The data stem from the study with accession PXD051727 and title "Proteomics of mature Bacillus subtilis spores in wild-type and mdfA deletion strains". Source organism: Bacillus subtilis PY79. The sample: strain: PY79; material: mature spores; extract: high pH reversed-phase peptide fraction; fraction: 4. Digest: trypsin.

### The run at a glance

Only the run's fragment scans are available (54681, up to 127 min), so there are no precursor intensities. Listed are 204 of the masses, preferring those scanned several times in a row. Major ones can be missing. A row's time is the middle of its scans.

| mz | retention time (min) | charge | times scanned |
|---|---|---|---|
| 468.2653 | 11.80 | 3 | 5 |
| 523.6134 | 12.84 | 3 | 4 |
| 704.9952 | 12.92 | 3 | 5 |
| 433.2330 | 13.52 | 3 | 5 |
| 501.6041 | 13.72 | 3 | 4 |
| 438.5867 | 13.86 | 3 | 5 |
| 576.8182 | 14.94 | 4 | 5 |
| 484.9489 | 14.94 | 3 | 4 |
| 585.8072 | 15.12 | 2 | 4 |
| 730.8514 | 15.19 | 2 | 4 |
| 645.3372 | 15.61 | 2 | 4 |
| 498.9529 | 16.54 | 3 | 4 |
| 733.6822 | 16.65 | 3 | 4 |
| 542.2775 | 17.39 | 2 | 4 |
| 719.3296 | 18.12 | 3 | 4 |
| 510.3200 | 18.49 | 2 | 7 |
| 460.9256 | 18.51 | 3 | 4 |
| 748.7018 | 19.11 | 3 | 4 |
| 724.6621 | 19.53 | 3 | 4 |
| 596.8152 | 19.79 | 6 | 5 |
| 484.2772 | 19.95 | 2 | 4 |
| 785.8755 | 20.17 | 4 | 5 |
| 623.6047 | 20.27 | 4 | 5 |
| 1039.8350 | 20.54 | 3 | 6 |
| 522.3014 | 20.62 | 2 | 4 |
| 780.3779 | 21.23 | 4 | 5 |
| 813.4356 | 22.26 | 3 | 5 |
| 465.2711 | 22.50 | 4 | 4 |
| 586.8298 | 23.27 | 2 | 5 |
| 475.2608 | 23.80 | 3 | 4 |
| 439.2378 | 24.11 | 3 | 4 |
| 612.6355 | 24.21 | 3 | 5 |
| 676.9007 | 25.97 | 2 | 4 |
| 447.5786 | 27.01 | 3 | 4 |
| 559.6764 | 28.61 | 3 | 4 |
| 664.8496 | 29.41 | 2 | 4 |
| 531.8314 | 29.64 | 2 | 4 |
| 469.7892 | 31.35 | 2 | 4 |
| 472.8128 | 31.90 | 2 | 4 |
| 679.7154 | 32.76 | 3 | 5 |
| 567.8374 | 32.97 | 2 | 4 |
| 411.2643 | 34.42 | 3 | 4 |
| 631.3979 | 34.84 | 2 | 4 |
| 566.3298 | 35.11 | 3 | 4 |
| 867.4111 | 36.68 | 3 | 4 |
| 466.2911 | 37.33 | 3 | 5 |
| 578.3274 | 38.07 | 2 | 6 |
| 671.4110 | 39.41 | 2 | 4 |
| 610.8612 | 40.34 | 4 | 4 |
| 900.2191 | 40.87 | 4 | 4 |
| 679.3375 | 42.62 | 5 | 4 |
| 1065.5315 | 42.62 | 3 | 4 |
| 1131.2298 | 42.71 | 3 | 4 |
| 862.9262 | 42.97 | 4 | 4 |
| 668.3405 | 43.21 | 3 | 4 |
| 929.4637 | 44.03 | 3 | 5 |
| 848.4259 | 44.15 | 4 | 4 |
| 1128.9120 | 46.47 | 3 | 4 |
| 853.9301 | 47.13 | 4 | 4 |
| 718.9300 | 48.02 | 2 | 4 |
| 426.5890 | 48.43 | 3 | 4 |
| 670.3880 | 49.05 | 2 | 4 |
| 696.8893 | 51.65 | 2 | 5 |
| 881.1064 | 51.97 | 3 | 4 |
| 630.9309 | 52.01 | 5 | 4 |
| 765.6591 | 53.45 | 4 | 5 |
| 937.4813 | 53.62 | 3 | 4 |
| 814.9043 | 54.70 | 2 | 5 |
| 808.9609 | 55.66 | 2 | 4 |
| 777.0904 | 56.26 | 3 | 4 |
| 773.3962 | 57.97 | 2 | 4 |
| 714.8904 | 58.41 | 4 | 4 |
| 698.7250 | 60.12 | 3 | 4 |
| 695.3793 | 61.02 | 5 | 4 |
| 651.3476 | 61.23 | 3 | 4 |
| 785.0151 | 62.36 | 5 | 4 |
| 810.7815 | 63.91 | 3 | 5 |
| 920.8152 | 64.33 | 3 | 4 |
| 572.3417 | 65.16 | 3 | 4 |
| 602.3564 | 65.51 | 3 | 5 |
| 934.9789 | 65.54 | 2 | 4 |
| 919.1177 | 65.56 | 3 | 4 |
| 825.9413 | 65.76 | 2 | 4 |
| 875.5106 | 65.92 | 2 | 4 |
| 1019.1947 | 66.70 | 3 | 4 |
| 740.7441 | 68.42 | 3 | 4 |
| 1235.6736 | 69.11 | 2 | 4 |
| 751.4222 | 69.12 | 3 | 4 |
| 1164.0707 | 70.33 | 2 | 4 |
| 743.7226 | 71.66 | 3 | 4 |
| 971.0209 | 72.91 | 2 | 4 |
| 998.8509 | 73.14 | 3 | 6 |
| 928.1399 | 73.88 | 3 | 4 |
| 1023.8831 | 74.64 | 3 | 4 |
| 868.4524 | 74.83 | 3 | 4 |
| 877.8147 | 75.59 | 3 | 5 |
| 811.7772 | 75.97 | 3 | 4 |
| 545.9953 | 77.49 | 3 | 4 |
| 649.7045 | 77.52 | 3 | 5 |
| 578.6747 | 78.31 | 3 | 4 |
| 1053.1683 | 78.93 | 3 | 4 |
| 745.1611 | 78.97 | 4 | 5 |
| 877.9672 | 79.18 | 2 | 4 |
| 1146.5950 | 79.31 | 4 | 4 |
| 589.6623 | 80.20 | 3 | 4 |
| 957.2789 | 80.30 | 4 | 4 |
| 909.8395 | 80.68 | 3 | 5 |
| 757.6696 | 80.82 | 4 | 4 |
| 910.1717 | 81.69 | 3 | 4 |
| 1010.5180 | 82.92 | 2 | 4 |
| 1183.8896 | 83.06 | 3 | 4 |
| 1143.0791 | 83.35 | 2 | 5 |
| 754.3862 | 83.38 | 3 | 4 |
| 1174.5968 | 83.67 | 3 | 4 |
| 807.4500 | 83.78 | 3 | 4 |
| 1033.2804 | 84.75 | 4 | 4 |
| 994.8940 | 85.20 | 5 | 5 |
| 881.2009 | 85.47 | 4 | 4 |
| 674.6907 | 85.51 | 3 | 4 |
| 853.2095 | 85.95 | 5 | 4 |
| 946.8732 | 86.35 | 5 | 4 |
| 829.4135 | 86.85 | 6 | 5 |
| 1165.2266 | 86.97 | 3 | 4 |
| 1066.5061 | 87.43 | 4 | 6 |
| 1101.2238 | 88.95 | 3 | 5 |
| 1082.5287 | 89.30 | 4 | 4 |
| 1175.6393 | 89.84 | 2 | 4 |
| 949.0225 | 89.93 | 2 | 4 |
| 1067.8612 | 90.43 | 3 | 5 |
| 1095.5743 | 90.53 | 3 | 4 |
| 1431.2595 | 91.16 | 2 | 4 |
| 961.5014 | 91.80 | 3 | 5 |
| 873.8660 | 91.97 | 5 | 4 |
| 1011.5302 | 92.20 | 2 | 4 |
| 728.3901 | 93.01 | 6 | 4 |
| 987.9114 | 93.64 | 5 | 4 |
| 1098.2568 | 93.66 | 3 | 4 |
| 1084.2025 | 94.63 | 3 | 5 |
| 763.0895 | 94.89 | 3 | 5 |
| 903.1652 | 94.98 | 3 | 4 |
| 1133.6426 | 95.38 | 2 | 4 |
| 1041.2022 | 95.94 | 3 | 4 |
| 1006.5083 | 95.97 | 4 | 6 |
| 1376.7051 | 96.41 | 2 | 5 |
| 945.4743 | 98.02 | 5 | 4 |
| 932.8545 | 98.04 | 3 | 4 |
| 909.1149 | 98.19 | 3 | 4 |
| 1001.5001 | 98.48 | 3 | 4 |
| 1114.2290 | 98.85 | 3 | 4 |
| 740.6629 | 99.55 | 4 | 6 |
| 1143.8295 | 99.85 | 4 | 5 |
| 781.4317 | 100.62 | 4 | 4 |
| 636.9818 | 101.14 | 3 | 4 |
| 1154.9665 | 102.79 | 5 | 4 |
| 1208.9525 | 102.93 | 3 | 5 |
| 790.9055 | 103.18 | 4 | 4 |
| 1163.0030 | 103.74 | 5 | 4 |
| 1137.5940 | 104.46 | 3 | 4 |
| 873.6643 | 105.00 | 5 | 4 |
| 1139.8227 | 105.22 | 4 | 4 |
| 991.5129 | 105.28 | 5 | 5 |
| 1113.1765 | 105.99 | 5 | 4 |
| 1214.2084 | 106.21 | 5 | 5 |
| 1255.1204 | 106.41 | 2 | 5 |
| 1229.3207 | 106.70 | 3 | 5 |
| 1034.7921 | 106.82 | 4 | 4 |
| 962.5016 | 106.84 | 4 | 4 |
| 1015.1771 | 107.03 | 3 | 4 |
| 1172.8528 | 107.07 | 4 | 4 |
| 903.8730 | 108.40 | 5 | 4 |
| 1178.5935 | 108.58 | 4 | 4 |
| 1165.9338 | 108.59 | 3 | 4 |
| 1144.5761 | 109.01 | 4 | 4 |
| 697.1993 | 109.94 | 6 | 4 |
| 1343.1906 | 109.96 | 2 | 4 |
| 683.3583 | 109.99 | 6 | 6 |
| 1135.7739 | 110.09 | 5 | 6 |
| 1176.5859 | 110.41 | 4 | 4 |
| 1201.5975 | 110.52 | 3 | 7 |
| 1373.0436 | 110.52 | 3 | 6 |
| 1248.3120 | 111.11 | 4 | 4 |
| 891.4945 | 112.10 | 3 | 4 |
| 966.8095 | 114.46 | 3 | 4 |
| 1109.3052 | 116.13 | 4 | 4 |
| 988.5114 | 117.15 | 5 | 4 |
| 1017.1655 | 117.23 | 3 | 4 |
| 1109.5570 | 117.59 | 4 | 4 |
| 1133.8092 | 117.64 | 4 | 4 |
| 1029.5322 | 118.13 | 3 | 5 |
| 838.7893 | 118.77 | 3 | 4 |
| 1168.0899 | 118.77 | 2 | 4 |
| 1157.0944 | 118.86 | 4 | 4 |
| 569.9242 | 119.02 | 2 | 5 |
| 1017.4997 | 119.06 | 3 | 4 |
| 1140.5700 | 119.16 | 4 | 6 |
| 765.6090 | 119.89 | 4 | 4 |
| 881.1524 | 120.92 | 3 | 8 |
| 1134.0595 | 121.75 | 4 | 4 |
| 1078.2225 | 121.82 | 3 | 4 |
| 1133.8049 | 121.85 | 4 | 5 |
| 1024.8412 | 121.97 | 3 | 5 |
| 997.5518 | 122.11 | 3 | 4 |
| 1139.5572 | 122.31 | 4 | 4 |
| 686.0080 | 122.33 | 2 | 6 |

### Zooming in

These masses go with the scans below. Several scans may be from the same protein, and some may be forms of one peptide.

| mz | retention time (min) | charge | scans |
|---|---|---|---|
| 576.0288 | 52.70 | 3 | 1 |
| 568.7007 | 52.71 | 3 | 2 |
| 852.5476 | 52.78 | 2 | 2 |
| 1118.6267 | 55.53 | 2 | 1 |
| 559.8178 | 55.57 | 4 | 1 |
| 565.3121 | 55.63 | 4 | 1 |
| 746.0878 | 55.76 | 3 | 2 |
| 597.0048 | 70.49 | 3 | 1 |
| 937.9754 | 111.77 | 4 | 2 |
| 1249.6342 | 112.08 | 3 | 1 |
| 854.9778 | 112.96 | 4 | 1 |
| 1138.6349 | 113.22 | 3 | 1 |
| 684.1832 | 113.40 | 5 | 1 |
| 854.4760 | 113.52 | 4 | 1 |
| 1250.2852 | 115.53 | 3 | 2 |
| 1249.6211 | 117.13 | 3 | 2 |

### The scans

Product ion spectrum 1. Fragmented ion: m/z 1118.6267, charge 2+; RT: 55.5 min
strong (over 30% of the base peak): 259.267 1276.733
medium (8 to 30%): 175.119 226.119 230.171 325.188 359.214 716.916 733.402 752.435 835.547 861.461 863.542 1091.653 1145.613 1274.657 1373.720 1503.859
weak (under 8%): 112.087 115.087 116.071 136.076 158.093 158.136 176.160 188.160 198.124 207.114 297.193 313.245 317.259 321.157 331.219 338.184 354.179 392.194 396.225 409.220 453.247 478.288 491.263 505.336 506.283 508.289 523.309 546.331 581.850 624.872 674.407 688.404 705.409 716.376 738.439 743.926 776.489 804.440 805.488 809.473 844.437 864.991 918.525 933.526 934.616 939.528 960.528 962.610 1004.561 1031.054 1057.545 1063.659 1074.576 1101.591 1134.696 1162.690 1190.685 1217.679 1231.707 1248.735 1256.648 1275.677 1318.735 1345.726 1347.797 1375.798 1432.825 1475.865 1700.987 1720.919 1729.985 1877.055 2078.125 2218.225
Annotated peaks: y1 (175.119); y2 (338.184); y3 (409.220); y4 (508.289); y6 (733.402); y7 (804.440); y8 (861.461); y9 (960.528); y10 (1074.576); y11 (1145.613); y12 (1274.657); y13 (1373.720); y15(2+) (939.528); b1 (359.214); b2 (506.283); b3 (863.542); b4 (962.610); b5 (1091.653); b6 (1162.690); b7 (1276.733); b8 (1375.798); b8(2+) (688.404); b9 (1432.825); b9(2+) (716.916); b10 (1503.859); b10(2+) (752.435); b12(2+) (864.991); y1-17 (158.093); y2-17 (321.157); y3-17 (392.194); y4-17 (491.263); y6-17 (716.376); y8-17 (844.437); y10-17 (1057.545); y12-18 (1256.648); b10-17(2+) (743.926); a1 (331.219); a2 (478.288); a3 (835.547); a4 (934.616); a5 (1063.659); a6 (1134.696); a7 (1248.735); a10 (1475.865); int(PQ-28) (198.124); int(PQ) (226.119); int(PQV) (325.188); int(GAPQ) (354.179); int(APQV) (396.225); int(FK[+229.1629]) (505.336); imm R-17 (112.087); imm Y (136.076); intact tag (230.171)
Leading candidate: [+229.1629]-EFK[+229.1629]VEANVGAPQVAYR - confident
From: Elongation factor G (fusA, P80868)

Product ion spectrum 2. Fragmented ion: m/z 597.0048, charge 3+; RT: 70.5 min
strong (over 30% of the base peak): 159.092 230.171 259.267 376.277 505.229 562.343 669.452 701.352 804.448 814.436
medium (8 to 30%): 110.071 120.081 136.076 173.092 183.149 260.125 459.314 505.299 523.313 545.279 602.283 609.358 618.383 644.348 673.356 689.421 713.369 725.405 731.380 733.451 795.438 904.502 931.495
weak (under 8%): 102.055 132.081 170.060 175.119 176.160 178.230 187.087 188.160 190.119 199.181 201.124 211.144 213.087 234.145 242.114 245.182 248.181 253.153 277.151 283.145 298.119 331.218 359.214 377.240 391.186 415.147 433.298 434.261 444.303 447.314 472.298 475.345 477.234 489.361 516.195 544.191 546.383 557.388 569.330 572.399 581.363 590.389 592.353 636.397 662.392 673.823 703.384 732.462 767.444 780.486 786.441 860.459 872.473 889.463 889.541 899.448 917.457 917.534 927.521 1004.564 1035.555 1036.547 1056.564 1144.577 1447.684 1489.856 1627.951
Annotated peaks: y1 (376.277); y2 (523.313); y3 (636.397); y4 (733.451); b2 (505.229); b3 (602.283); b4 (701.352); b5 (814.436); b6 (927.521); b7 (1056.564); y2-64 (459.314); y2-18 (505.299); y3-64 (572.399); y3-18 (618.383); y4-64 (669.452); a2 (477.234); a4 (673.356); a5 (786.441); imm E (102.055); intact tag (230.171)
Leading candidate: [+229.1629]-C[+57.0215]N[+0.9840]PVLLEPIM[+15.9949]K[+229.1629] - confident
From: Elongation factor G (fusA, P80868)

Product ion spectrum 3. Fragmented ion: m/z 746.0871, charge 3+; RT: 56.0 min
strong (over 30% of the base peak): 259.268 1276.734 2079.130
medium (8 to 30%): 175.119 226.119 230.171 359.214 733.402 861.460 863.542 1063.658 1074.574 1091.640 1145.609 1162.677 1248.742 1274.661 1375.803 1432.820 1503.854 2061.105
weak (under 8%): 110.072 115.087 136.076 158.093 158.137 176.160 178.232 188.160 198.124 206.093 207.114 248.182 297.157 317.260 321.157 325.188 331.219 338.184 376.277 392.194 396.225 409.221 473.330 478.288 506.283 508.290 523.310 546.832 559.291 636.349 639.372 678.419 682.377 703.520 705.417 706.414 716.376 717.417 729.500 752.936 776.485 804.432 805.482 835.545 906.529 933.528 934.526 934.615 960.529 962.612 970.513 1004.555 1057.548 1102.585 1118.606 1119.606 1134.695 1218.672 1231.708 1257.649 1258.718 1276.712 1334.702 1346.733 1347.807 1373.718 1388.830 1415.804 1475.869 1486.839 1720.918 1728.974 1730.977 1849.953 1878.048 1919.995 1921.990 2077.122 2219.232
The same neutral mass as scan 1, in a different charge state and at about the same time. Shared peaks include scan 1's y6, y7, y8, y9, y10, y11, y12 and y13.
Annotated peaks: y1 (175.119); y2 (338.184); y3 (409.221); y4 (508.290); y5 (636.349); y6 (733.402); y7 (804.432); y8 (861.460); y9 (960.529); y10 (1074.574); y11 (1145.609); y12 (1274.661); y13 (1373.718); y14 (1730.977); y15 (1878.048); b1 (359.214); b2 (506.283); b3 (863.542); b4 (962.612); b7 (1276.734); b8 (1375.803); b9 (1432.820); b10 (1503.854); b12 (1728.974); y1-17 (158.093); y2-17 (321.157); y3-17 (392.194); y6-17 (716.376); y10-17 (1057.548); b7-18 (1258.718); b9-17 (1415.804); b10-17 (1486.839); a1 (331.219); a2 (478.288); a3 (835.545); a4 (934.615); a7 (1248.742); a8 (1347.807); a10 (1475.869); int(PQ-28) (198.124); int(PQ) (226.119); int(APQ) (297.157); int(PQV) (325.188); int(APQV) (396.225); int(PQVAY) (559.291); imm Y (136.076); intact tag (230.171)
Leading candidate: [+229.1629]-EFK[+229.1629]VEANVGAPQVAYR - confident
From: Elongation factor G (fusA, P80868)

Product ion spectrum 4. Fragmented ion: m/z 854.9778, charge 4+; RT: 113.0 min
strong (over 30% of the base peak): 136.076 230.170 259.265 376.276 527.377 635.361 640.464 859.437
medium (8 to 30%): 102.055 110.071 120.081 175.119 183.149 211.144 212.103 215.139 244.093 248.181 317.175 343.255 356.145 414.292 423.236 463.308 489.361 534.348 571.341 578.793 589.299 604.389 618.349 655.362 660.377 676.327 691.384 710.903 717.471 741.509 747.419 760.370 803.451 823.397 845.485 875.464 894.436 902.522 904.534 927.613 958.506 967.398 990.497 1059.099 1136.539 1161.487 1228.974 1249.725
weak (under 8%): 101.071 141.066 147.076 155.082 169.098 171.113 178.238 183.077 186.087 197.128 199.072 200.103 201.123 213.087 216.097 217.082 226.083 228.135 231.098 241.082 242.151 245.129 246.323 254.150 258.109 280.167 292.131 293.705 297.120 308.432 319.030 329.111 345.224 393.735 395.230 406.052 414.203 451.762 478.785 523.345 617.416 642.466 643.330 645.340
Annotated peaks: y1 (376.276); y2 (489.361); y3 (604.389); y4 (717.471); y6 (927.613); b3 (635.361); b5 (803.451); b6 (902.522); imm Q (101.071); imm E (102.055); imm F (120.081); imm Y (136.076); intact tag (230.170)
Leading candidate: [+229.1629]-EYIPAVQAGLEDALEN[+0.9840]GVLAGFPLIDIK[+229.1629] via the M+2 peak - leaning; [+229.1629]-EYIPAVQAGLEDALENGVLAGFPLIDIK[+229.1629] via the M+3 peak - doubtful
The 1 Da shift has two readings: isotope or deamidation.
From: Elongation factor G (fusA, P80868)

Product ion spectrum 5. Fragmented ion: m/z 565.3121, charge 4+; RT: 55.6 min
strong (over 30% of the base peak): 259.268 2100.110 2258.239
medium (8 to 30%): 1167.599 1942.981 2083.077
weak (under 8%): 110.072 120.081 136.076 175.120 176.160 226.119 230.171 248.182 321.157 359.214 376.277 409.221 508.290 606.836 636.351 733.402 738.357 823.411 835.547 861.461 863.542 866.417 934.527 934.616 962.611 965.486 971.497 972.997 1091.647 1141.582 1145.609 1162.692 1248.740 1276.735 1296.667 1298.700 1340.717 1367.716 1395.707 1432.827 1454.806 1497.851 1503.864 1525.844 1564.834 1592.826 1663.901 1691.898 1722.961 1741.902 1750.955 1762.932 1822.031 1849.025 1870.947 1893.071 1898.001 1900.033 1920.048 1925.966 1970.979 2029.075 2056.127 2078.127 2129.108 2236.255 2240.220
Annotated peaks: no ion series assigned
Leading candidate: unassigned

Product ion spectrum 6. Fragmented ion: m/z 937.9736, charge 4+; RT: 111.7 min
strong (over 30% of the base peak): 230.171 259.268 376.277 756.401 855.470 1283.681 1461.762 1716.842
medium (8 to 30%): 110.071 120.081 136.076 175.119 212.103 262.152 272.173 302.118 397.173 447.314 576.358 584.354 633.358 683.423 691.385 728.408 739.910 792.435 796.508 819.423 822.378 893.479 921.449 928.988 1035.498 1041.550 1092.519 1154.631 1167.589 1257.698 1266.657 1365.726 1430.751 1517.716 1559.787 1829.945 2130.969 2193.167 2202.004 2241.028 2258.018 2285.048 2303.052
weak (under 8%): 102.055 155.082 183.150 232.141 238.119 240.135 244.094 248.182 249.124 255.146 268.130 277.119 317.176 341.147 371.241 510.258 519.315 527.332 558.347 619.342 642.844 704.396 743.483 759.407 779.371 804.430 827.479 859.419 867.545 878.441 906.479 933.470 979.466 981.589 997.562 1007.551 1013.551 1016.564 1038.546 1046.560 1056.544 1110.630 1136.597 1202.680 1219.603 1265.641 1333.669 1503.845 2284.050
Annotated peaks: y1 (175.119); y2 (272.173); y3 (371.241); y5 (527.332); y6 (584.354); y7 (683.423); y8 (796.508); y9 (867.545); y10 (981.589); y11 (1110.630); y12 (1257.698); b4 (619.342); b5 (756.401); b6 (855.470); b7 (1041.550); b8 (1154.631); b9 (1283.681); b10 (1430.751); b11 (1559.787); y2-17 (255.146); b9-17 (1266.657); a5 (728.408); a6 (827.479); a7 (1013.551); int(EPN) (341.147); imm E (102.055); imm H (110.071); imm F (120.081); intact tag (230.171)
Leading candidate: [+229.1629]-GQFGHVWIEFEPNEEGAGFEFENAIVGGVVPR via the M+2 peak - fairly confident
From: Elongation factor G (fusA, P80868)

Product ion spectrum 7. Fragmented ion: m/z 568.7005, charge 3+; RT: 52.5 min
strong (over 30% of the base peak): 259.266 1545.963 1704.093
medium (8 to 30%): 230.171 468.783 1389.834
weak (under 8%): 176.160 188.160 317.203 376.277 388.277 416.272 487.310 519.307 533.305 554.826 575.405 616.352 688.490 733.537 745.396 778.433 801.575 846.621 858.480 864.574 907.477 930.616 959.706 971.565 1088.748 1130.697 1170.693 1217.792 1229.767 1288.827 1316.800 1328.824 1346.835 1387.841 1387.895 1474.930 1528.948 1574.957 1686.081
Annotated peaks: y1 (376.277); y2 (733.537); y3 (846.621); y4 (959.706); y5 (1088.748); y6 (1217.792); y7 (1288.827); y8 (1387.895); b1 (317.203); b2 (416.272); b3 (487.310); b4 (616.352); b5 (745.396); b6 (858.480); b7 (971.565); b8 (1328.824); a2 (388.277); p (1704.093); intact tag (230.171)
Leading candidate: [+229.1629]-SVAEEIIK[+229.1629]K[+229.1629] - confident
From: Elongation factor G (fusA, P80868)

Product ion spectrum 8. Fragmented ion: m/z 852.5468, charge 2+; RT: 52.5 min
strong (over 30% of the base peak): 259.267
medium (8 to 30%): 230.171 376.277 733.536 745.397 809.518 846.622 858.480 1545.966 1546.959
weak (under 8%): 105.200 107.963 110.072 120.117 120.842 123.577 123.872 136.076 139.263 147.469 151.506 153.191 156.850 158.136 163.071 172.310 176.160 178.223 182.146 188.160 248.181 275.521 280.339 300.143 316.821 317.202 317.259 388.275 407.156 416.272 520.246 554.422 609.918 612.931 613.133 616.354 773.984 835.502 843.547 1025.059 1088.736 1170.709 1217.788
The same neutral mass as scan 7, at another charge and at about the same time. Shared peaks include scan 7's b4, b5, b6, y1, y2, y3, y5 and y6.
Annotated peaks: y1 (376.277); y2 (733.536); y3 (846.622); y5 (1088.736); y6 (1217.788); b1 (317.202); b2 (416.272); b4 (616.354); b5 (745.397); b6 (858.480); a2 (388.275); p-18(2+) (843.547); intact tag (230.171)
Leading candidate: [+229.1629]-SVAEEIIK[+229.1629]K[+229.1629] - confident
From: Elongation factor G (fusA, P80868)

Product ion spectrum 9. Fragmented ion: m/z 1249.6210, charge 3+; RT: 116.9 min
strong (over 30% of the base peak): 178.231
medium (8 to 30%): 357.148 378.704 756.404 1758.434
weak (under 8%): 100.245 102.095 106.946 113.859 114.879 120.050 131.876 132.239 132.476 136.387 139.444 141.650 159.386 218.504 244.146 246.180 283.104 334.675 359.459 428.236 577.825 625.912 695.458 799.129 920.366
Annotated peaks: b5 (756.404); b5(2+) (378.704); b6(2+) (428.236); b8(2+) (577.825)
Leading candidate: [+229.1629]-GQFGHVWIEFEPNEEGAGFEFENAIVGGVVPR - tentative
From: Elongation factor G (fusA, P80868), if the peptide is right

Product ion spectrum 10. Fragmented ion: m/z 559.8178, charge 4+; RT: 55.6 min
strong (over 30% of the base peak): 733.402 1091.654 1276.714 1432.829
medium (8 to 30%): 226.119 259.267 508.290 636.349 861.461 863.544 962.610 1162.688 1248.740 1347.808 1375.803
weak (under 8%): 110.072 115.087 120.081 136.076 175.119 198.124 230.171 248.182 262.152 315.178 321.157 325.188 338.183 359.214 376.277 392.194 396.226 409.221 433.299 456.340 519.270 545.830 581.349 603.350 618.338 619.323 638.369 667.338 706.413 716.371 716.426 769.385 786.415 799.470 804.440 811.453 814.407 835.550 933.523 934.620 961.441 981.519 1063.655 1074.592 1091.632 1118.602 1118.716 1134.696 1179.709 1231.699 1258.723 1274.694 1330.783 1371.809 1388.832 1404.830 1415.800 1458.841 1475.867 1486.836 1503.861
The same neutral mass as scan 3, at another charge and at about the same time. Shared peaks include scan 3's y1, y2, y3, y4, y5, y6, y7 and y8.
Annotated peaks: y1 (175.119); y2 (338.183); y3 (409.221); y4 (508.290); y5 (636.349); y6 (733.402); y7 (804.440); y8 (861.461); b1 (359.214); b3 (863.544); b4 (962.610); b5 (1091.654); b6 (1162.688); b8 (1375.803); b9 (1432.829); b10 (1503.861); y2-17 (321.157); y3-17 (392.194); y5-17 (619.323); y6-17 (716.371); b7-18 (1258.723); b9-17 (1415.800); b10-17 (1486.836); a3 (835.550); a4 (934.620); a5 (1063.655); a6 (1134.696); a8 (1347.808); a9 (1404.830); a10 (1475.867); int(PQ-28) (198.124); int(PQ) (226.119); int(PQV) (325.188); int(APQV) (396.226); imm F (120.081); imm Y (136.076); intact tag (230.171)
Leading candidate: [+229.1629]-EFK[+229.1629]VEANVGAPQVAYR - confident
From: Elongation factor G (fusA, P80868)

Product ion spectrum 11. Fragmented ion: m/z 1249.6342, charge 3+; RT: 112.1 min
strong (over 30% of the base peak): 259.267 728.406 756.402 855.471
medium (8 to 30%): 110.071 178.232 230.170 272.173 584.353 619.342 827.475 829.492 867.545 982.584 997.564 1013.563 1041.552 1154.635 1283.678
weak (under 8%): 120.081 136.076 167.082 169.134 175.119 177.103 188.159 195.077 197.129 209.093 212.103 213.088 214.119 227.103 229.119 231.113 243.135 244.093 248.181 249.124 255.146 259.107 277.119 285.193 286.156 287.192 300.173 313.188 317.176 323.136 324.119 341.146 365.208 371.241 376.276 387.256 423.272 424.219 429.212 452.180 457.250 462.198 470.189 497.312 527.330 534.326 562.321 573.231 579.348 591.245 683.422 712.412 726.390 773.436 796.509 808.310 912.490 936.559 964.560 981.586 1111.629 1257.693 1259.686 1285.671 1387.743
Annotated peaks: y1 (175.119); y2 (272.173); y3 (371.241); y5 (527.330); y6 (584.353); y7 (683.422); y8 (796.509); y9 (867.545); y10 (981.586); y12 (1257.693); b1 (287.192); b3 (562.321); b4 (619.342); b5 (756.402); b6 (855.471); b7 (1041.552); b8 (1154.635); b9 (1283.678); y2-17 (255.146); y10-17 (964.560); a2 (387.256); a3 (534.326); a5 (728.406); a6 (827.475); int(VP-28) (169.134); int(VP) (197.129); int(EP-18) (209.093); int(PN) (212.103); int(VGG) (214.119); int(EP) (227.103); int(IE) (243.135); int(NE) (244.093); int(EF-28) (249.124); int(EF-18) (259.107); int(EF) (277.119); int(VW) (286.156); int(WI) (300.173); int(VGGV) (313.188); int(EPN-18) (323.136); int(EPN) (341.146); int(WIE) (429.212); int(FENA) (462.198); int(EPNE) (470.189); imm H (110.071); imm F (120.081); intact tag (230.170)
Leading candidate: [+229.1629]-GQFGHVWIEFEPNEEGAGFEFENAIVGGVVPR - fairly confident
From: Elongation factor G (fusA, P80868)

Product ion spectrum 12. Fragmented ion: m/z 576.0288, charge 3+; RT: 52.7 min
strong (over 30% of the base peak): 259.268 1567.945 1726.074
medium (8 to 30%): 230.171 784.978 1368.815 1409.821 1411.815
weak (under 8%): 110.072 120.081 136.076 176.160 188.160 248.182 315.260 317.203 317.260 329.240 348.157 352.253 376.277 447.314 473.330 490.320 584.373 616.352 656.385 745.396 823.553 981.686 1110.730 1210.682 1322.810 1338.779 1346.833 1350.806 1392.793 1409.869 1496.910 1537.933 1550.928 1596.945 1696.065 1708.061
Annotated peaks: no ion series assigned
Leading candidate: no reliable match

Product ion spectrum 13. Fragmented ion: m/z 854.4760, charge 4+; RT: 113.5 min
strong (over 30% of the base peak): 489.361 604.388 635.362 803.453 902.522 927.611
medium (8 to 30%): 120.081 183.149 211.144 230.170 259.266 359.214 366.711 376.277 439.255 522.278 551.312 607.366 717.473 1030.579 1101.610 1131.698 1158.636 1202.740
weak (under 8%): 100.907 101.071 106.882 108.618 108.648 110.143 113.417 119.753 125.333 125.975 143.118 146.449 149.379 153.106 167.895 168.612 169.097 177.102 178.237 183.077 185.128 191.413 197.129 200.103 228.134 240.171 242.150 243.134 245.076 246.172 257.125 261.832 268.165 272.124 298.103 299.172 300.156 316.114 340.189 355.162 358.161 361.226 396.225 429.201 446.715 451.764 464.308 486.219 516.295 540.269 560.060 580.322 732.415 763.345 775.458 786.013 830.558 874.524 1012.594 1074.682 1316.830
Annotated peaks: y1 (376.277); y2 (489.361); y3 (604.388); y4 (717.473); y5 (830.558); y6 (927.611); y6(2+) (464.308); y7 (1074.682); y8 (1131.698); y9 (1202.740); b1 (359.214); b2 (522.278); b3 (635.362); b4 (732.415); b5 (803.453); b6 (902.522); b7 (1030.579); b8 (1101.610); b9 (1158.636); a3 (607.366); a5 (775.458); a6 (874.524); int(PA) (169.097); int(IP-28) (183.149); int(AL) (185.128); int(QA) (200.103); int(IP) (211.144); int(VQ) (228.134); int(AGL) (242.150); int(LE) (243.134); int(ED) (245.076); int(QAG) (257.125); int(PAV) (268.165); int(N[+0.9840]GV) (272.124); int(EDA-18) (298.103); int(AVQ) (299.172); int(GLE) (300.156); int(EDA) (316.114); int(LED) (358.161); int(PAVQ) (396.225); int(LEDA) (429.201); int(PLID) (439.255); imm Q (101.071); imm F (120.081); intact tag (230.170)
Leading candidate: [+229.1629]-EYIPAVQAGLEDALEN[+0.9840]GVLAGFPLIDIK[+229.1629] - fairly confident; [+229.1629]-EYIPAVQAGLEDALENGVLAGFPLIDIK[+229.1629] via the M+1 peak - doubtful
The 1 Da shift has two readings: isotope or deamidation.
From: Elongation factor G (fusA, P80868)

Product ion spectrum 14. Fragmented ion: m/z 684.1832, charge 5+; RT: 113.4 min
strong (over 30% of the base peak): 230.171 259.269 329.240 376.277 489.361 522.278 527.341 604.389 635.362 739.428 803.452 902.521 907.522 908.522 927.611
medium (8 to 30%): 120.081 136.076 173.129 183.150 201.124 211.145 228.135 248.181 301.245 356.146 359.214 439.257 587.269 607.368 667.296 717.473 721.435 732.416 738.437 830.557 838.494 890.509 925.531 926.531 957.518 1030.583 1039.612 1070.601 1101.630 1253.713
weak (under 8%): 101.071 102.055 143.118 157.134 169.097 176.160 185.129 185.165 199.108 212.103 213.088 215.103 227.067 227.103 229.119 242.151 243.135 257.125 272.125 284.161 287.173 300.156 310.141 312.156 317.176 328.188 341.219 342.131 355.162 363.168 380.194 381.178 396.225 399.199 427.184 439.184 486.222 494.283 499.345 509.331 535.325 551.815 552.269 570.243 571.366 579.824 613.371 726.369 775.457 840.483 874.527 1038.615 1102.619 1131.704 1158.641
Annotated peaks: y1 (376.277); y2 (489.361); y3 (604.389); y4 (717.473); y5 (830.557); y6 (927.611); y8 (1131.704); b1 (359.214); b2 (522.278); b3 (635.362); b4 (732.416); b5 (803.452); b6 (902.521); b7 (1030.583); b9 (1158.641); b10-18 (1253.713); a2 (494.283); a3 (607.368); a5 (775.457); a6 (874.527); int(AL-28) (157.134); int(PA) (169.097); int(IP-28) (183.150); int(AL) (185.129); int(ID-28) (201.124); int(IP) (211.145); int(VQ) (228.135); int(ID) (229.119); int(AGL) (242.151); int(LE) (243.135); int(QAG) (257.125); int(N[+0.9840]GV) (272.125); int(GLE) (300.156); int(GVLA) (341.219); int(PAVQ) (396.225); int(PLID) (439.257); imm Q (101.071); imm E (102.055); imm F (120.081); imm Y (136.076); intact tag (230.171)
Leading candidate: [+229.1629]-EYIPAVQAGLEDALEN[+0.9840]GVLAGFPLIDIK[+229.1629] via the M+2 peak - fairly confident
From: Elongation factor G (fusA, P80868)

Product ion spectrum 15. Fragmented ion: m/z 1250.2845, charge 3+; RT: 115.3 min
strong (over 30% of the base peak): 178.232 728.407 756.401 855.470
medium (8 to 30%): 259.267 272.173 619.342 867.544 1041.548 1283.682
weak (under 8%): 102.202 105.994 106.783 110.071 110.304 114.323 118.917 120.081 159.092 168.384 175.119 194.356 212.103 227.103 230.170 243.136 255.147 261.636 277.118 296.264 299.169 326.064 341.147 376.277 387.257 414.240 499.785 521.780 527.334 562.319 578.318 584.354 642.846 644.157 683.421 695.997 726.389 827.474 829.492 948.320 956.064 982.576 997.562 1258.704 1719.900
Annotated peaks: y1 (175.119); y2 (272.173); y5 (527.334); y6 (584.354); y7 (683.421); y9 (867.544); y10 (982.576); y12 (1258.704); y17 (1719.900); b3 (562.319); b4 (619.342); b5 (756.401); b6 (855.470); b7 (1041.548); b9 (1283.682); y2-17 (255.147); a2 (387.257); a5 (728.407); a6 (827.474); int(PN) (212.103); int(EP) (227.103); int(IE) (243.136); int(EF) (277.118); int(EPN) (341.147); imm H (110.071); imm F (120.081); imm W (159.092); intact tag (230.170)
Leading candidate: [+229.1629]-GQFGHVWIEFEPNEEGAGFEFEN[+0.9840]AIVGGVVPR via the M+1 peak - fairly confident
From: Elongation factor G (fusA, P80868)

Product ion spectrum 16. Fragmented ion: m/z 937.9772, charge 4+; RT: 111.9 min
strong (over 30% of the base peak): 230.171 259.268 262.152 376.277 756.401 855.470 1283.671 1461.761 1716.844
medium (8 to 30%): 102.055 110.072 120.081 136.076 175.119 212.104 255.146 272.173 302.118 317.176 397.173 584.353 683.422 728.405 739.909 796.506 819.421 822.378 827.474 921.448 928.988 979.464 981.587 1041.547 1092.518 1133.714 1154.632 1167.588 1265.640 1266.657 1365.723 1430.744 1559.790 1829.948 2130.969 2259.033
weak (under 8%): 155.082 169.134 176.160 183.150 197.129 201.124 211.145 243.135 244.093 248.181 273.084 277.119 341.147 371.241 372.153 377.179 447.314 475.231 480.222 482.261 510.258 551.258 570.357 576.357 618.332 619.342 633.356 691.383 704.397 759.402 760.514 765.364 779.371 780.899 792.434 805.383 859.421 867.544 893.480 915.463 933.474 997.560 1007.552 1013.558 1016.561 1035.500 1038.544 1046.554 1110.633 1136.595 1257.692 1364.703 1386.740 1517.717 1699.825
Annotated peaks: y1 (175.119); y2 (272.173); y3 (371.241); y6 (584.353); y7 (683.422); y8 (796.506); y9 (867.544); y10 (981.587); y11 (1110.633); y12 (1257.692); y13 (1386.740); b4 (619.342); b5 (756.401); b6 (855.470); b7 (1041.547); b8 (1154.632); b9 (1283.671); b10 (1430.744); b11 (1559.790); y2-17 (255.146); y18-18(2+) (915.463); b9-17 (1266.657); a5 (728.405); a6 (827.474); a7 (1013.558); int(EPN) (341.147); imm E (102.055); imm H (110.072); imm F (120.081); intact tag (230.171)
Leading candidate: [+229.1629]-GQFGHVWIEFEPNEEGAGFEFENAIVGGVVPR via the M+2 peak - fairly confident; [+229.1629]-GQFGHVWIEFEPN[+0.9840]EEGAGFEFENAIVGGVVPR via the M+1 peak - doubtful
The 1 Da shift has two readings: isotope or deamidation.
From: Elongation factor G (fusA, P80868)

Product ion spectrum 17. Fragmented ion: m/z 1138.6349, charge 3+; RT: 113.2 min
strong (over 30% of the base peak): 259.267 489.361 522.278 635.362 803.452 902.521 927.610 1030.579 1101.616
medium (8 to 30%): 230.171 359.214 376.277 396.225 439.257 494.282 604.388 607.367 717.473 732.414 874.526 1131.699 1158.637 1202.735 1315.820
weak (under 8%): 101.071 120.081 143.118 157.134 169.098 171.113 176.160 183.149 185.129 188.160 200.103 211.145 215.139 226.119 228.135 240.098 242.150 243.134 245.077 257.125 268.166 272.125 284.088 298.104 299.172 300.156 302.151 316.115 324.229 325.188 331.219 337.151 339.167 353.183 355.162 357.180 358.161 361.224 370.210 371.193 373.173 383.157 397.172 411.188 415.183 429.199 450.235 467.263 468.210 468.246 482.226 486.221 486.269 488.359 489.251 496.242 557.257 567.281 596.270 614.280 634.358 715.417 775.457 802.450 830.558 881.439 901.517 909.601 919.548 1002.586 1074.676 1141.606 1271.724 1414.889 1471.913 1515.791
Against scan 13, the neutral mass is about 0.99 Da lighter. Recurring here: that scan's y2, y3, y4, y5, y6, y7, y8 and y9.
Annotated peaks: y1 (376.277); y2 (489.361); y3 (604.388); y4 (717.473); y5 (830.558); y6 (927.610); y7 (1074.676); y8 (1131.699); y9 (1202.735); y10 (1315.820); y11 (1414.889); y12 (1471.913); b1 (359.214); b2 (522.278); b3 (635.362); b4 (732.414); b5 (803.452); b6 (902.521); b7 (1030.579); b8 (1101.616); b9 (1158.637); b10 (1271.724); b12 (1515.791); y6-18 (909.601); b9-17 (1141.606); a1 (331.219); a2 (494.282); a3 (607.367); a5 (775.457); a6 (874.526); a7 (1002.586); int(AV-28) (143.118); int(AL-28) (157.134); int(PA) (169.098); int(AV) (171.113); int(IP-28) (183.149); int(AL) (185.129); int(QA) (200.103); int(IP) (211.145); int(LE-28) (215.139); int(VQ) (228.135); int(AGL) (242.150); int(LE) (243.134); int(ED) (245.077); int(QAG) (257.125); int(PAV) (268.166); int(EDA-18) (298.104); int(AVQ) (299.172); int(GLE) (300.156); int(GFP) (302.151); int(EDA) (316.115); int(PLI) (324.229); int(LEN-18) (339.167); int(LEN) (357.180); int(LED) (358.161); int(AVQA) (370.210); int(AGLE) (371.193); int(PAVQ) (396.225); int(GLED) (415.183); int(LEDA) (429.199); int(PLID) (439.257); int(PAVQA) (467.263); imm Q (101.071); imm F (120.081); intact tag (230.171)
Leading candidate: [+229.1629]-EYIPAVQAGLEDALENGVLAGFPLIDIK[+229.1629] - confident
From: Elongation factor G (fusA, P80868)

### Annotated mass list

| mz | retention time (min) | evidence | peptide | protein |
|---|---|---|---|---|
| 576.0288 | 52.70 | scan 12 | unlabelled | - |
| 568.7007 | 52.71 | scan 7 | [+229.1629]-SVAEEIIK[+229.1629]K[+229.1629] | fusA |
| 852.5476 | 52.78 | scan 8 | [+229.1629]-SVAEEIIK[+229.1629]K[+229.1629] | fusA |
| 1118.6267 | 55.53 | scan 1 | [+229.1629]-EFK[+229.1629]VEANVGAPQVAYR | fusA |
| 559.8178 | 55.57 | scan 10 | [+229.1629]-EFK[+229.1629]VEANVGAPQVAYR | fusA |
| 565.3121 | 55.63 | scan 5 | unlabelled | - |
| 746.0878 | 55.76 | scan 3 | [+229.1629]-EFK[+229.1629]VEANVGAPQVAYR | fusA |
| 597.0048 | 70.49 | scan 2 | [+229.1629]-C[+57.0215]N[+0.9840]PVLLEPIM[+15.9949]K[+229.1629] | fusA |
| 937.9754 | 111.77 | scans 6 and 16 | [+229.1629]-GQFGHVWIEFEPNEEGAGFEFENAIVGGVVPR via the M+2 peak | fusA |
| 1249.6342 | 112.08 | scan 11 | [+229.1629]-GQFGHVWIEFEPNEEGAGFEFENAIVGGVVPR | fusA |
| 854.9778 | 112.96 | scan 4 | [+229.1629]-EYIPAVQAGLEDALEN[+0.9840]GVLAGFPLIDIK[+229.1629] via the M+2 peak (uncertain) | fusA |
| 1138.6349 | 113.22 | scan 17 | [+229.1629]-EYIPAVQAGLEDALENGVLAGFPLIDIK[+229.1629] | fusA |
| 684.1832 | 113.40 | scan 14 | [+229.1629]-EYIPAVQAGLEDALEN[+0.9840]GVLAGFPLIDIK[+229.1629] via the M+2 peak | fusA |
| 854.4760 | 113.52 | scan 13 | [+229.1629]-EYIPAVQAGLEDALEN[+0.9840]GVLAGFPLIDIK[+229.1629] | fusA |
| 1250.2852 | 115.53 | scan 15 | [+229.1629]-GQFGHVWIEFEPNEEGAGFEFEN[+0.9840]AIVGGVVPR via the M+1 peak | fusA |
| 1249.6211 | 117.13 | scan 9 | [+229.1629]-GQFGHVWIEFEPNEEGAGFEFENAIVGGVVPR (uncertain) | fusA, if the peptide is right |

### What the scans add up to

- Scans 1, 2, 3, 4, 6, 7, 8, 10, 11, 13, 14, 15, 16 and 17: 5 peptides of Elongation factor G (fusA, P80868). These scans cover residues 467-482, 503-562, 595-605 and 680-688 of its 692 residues. Scan 9 may belong here too.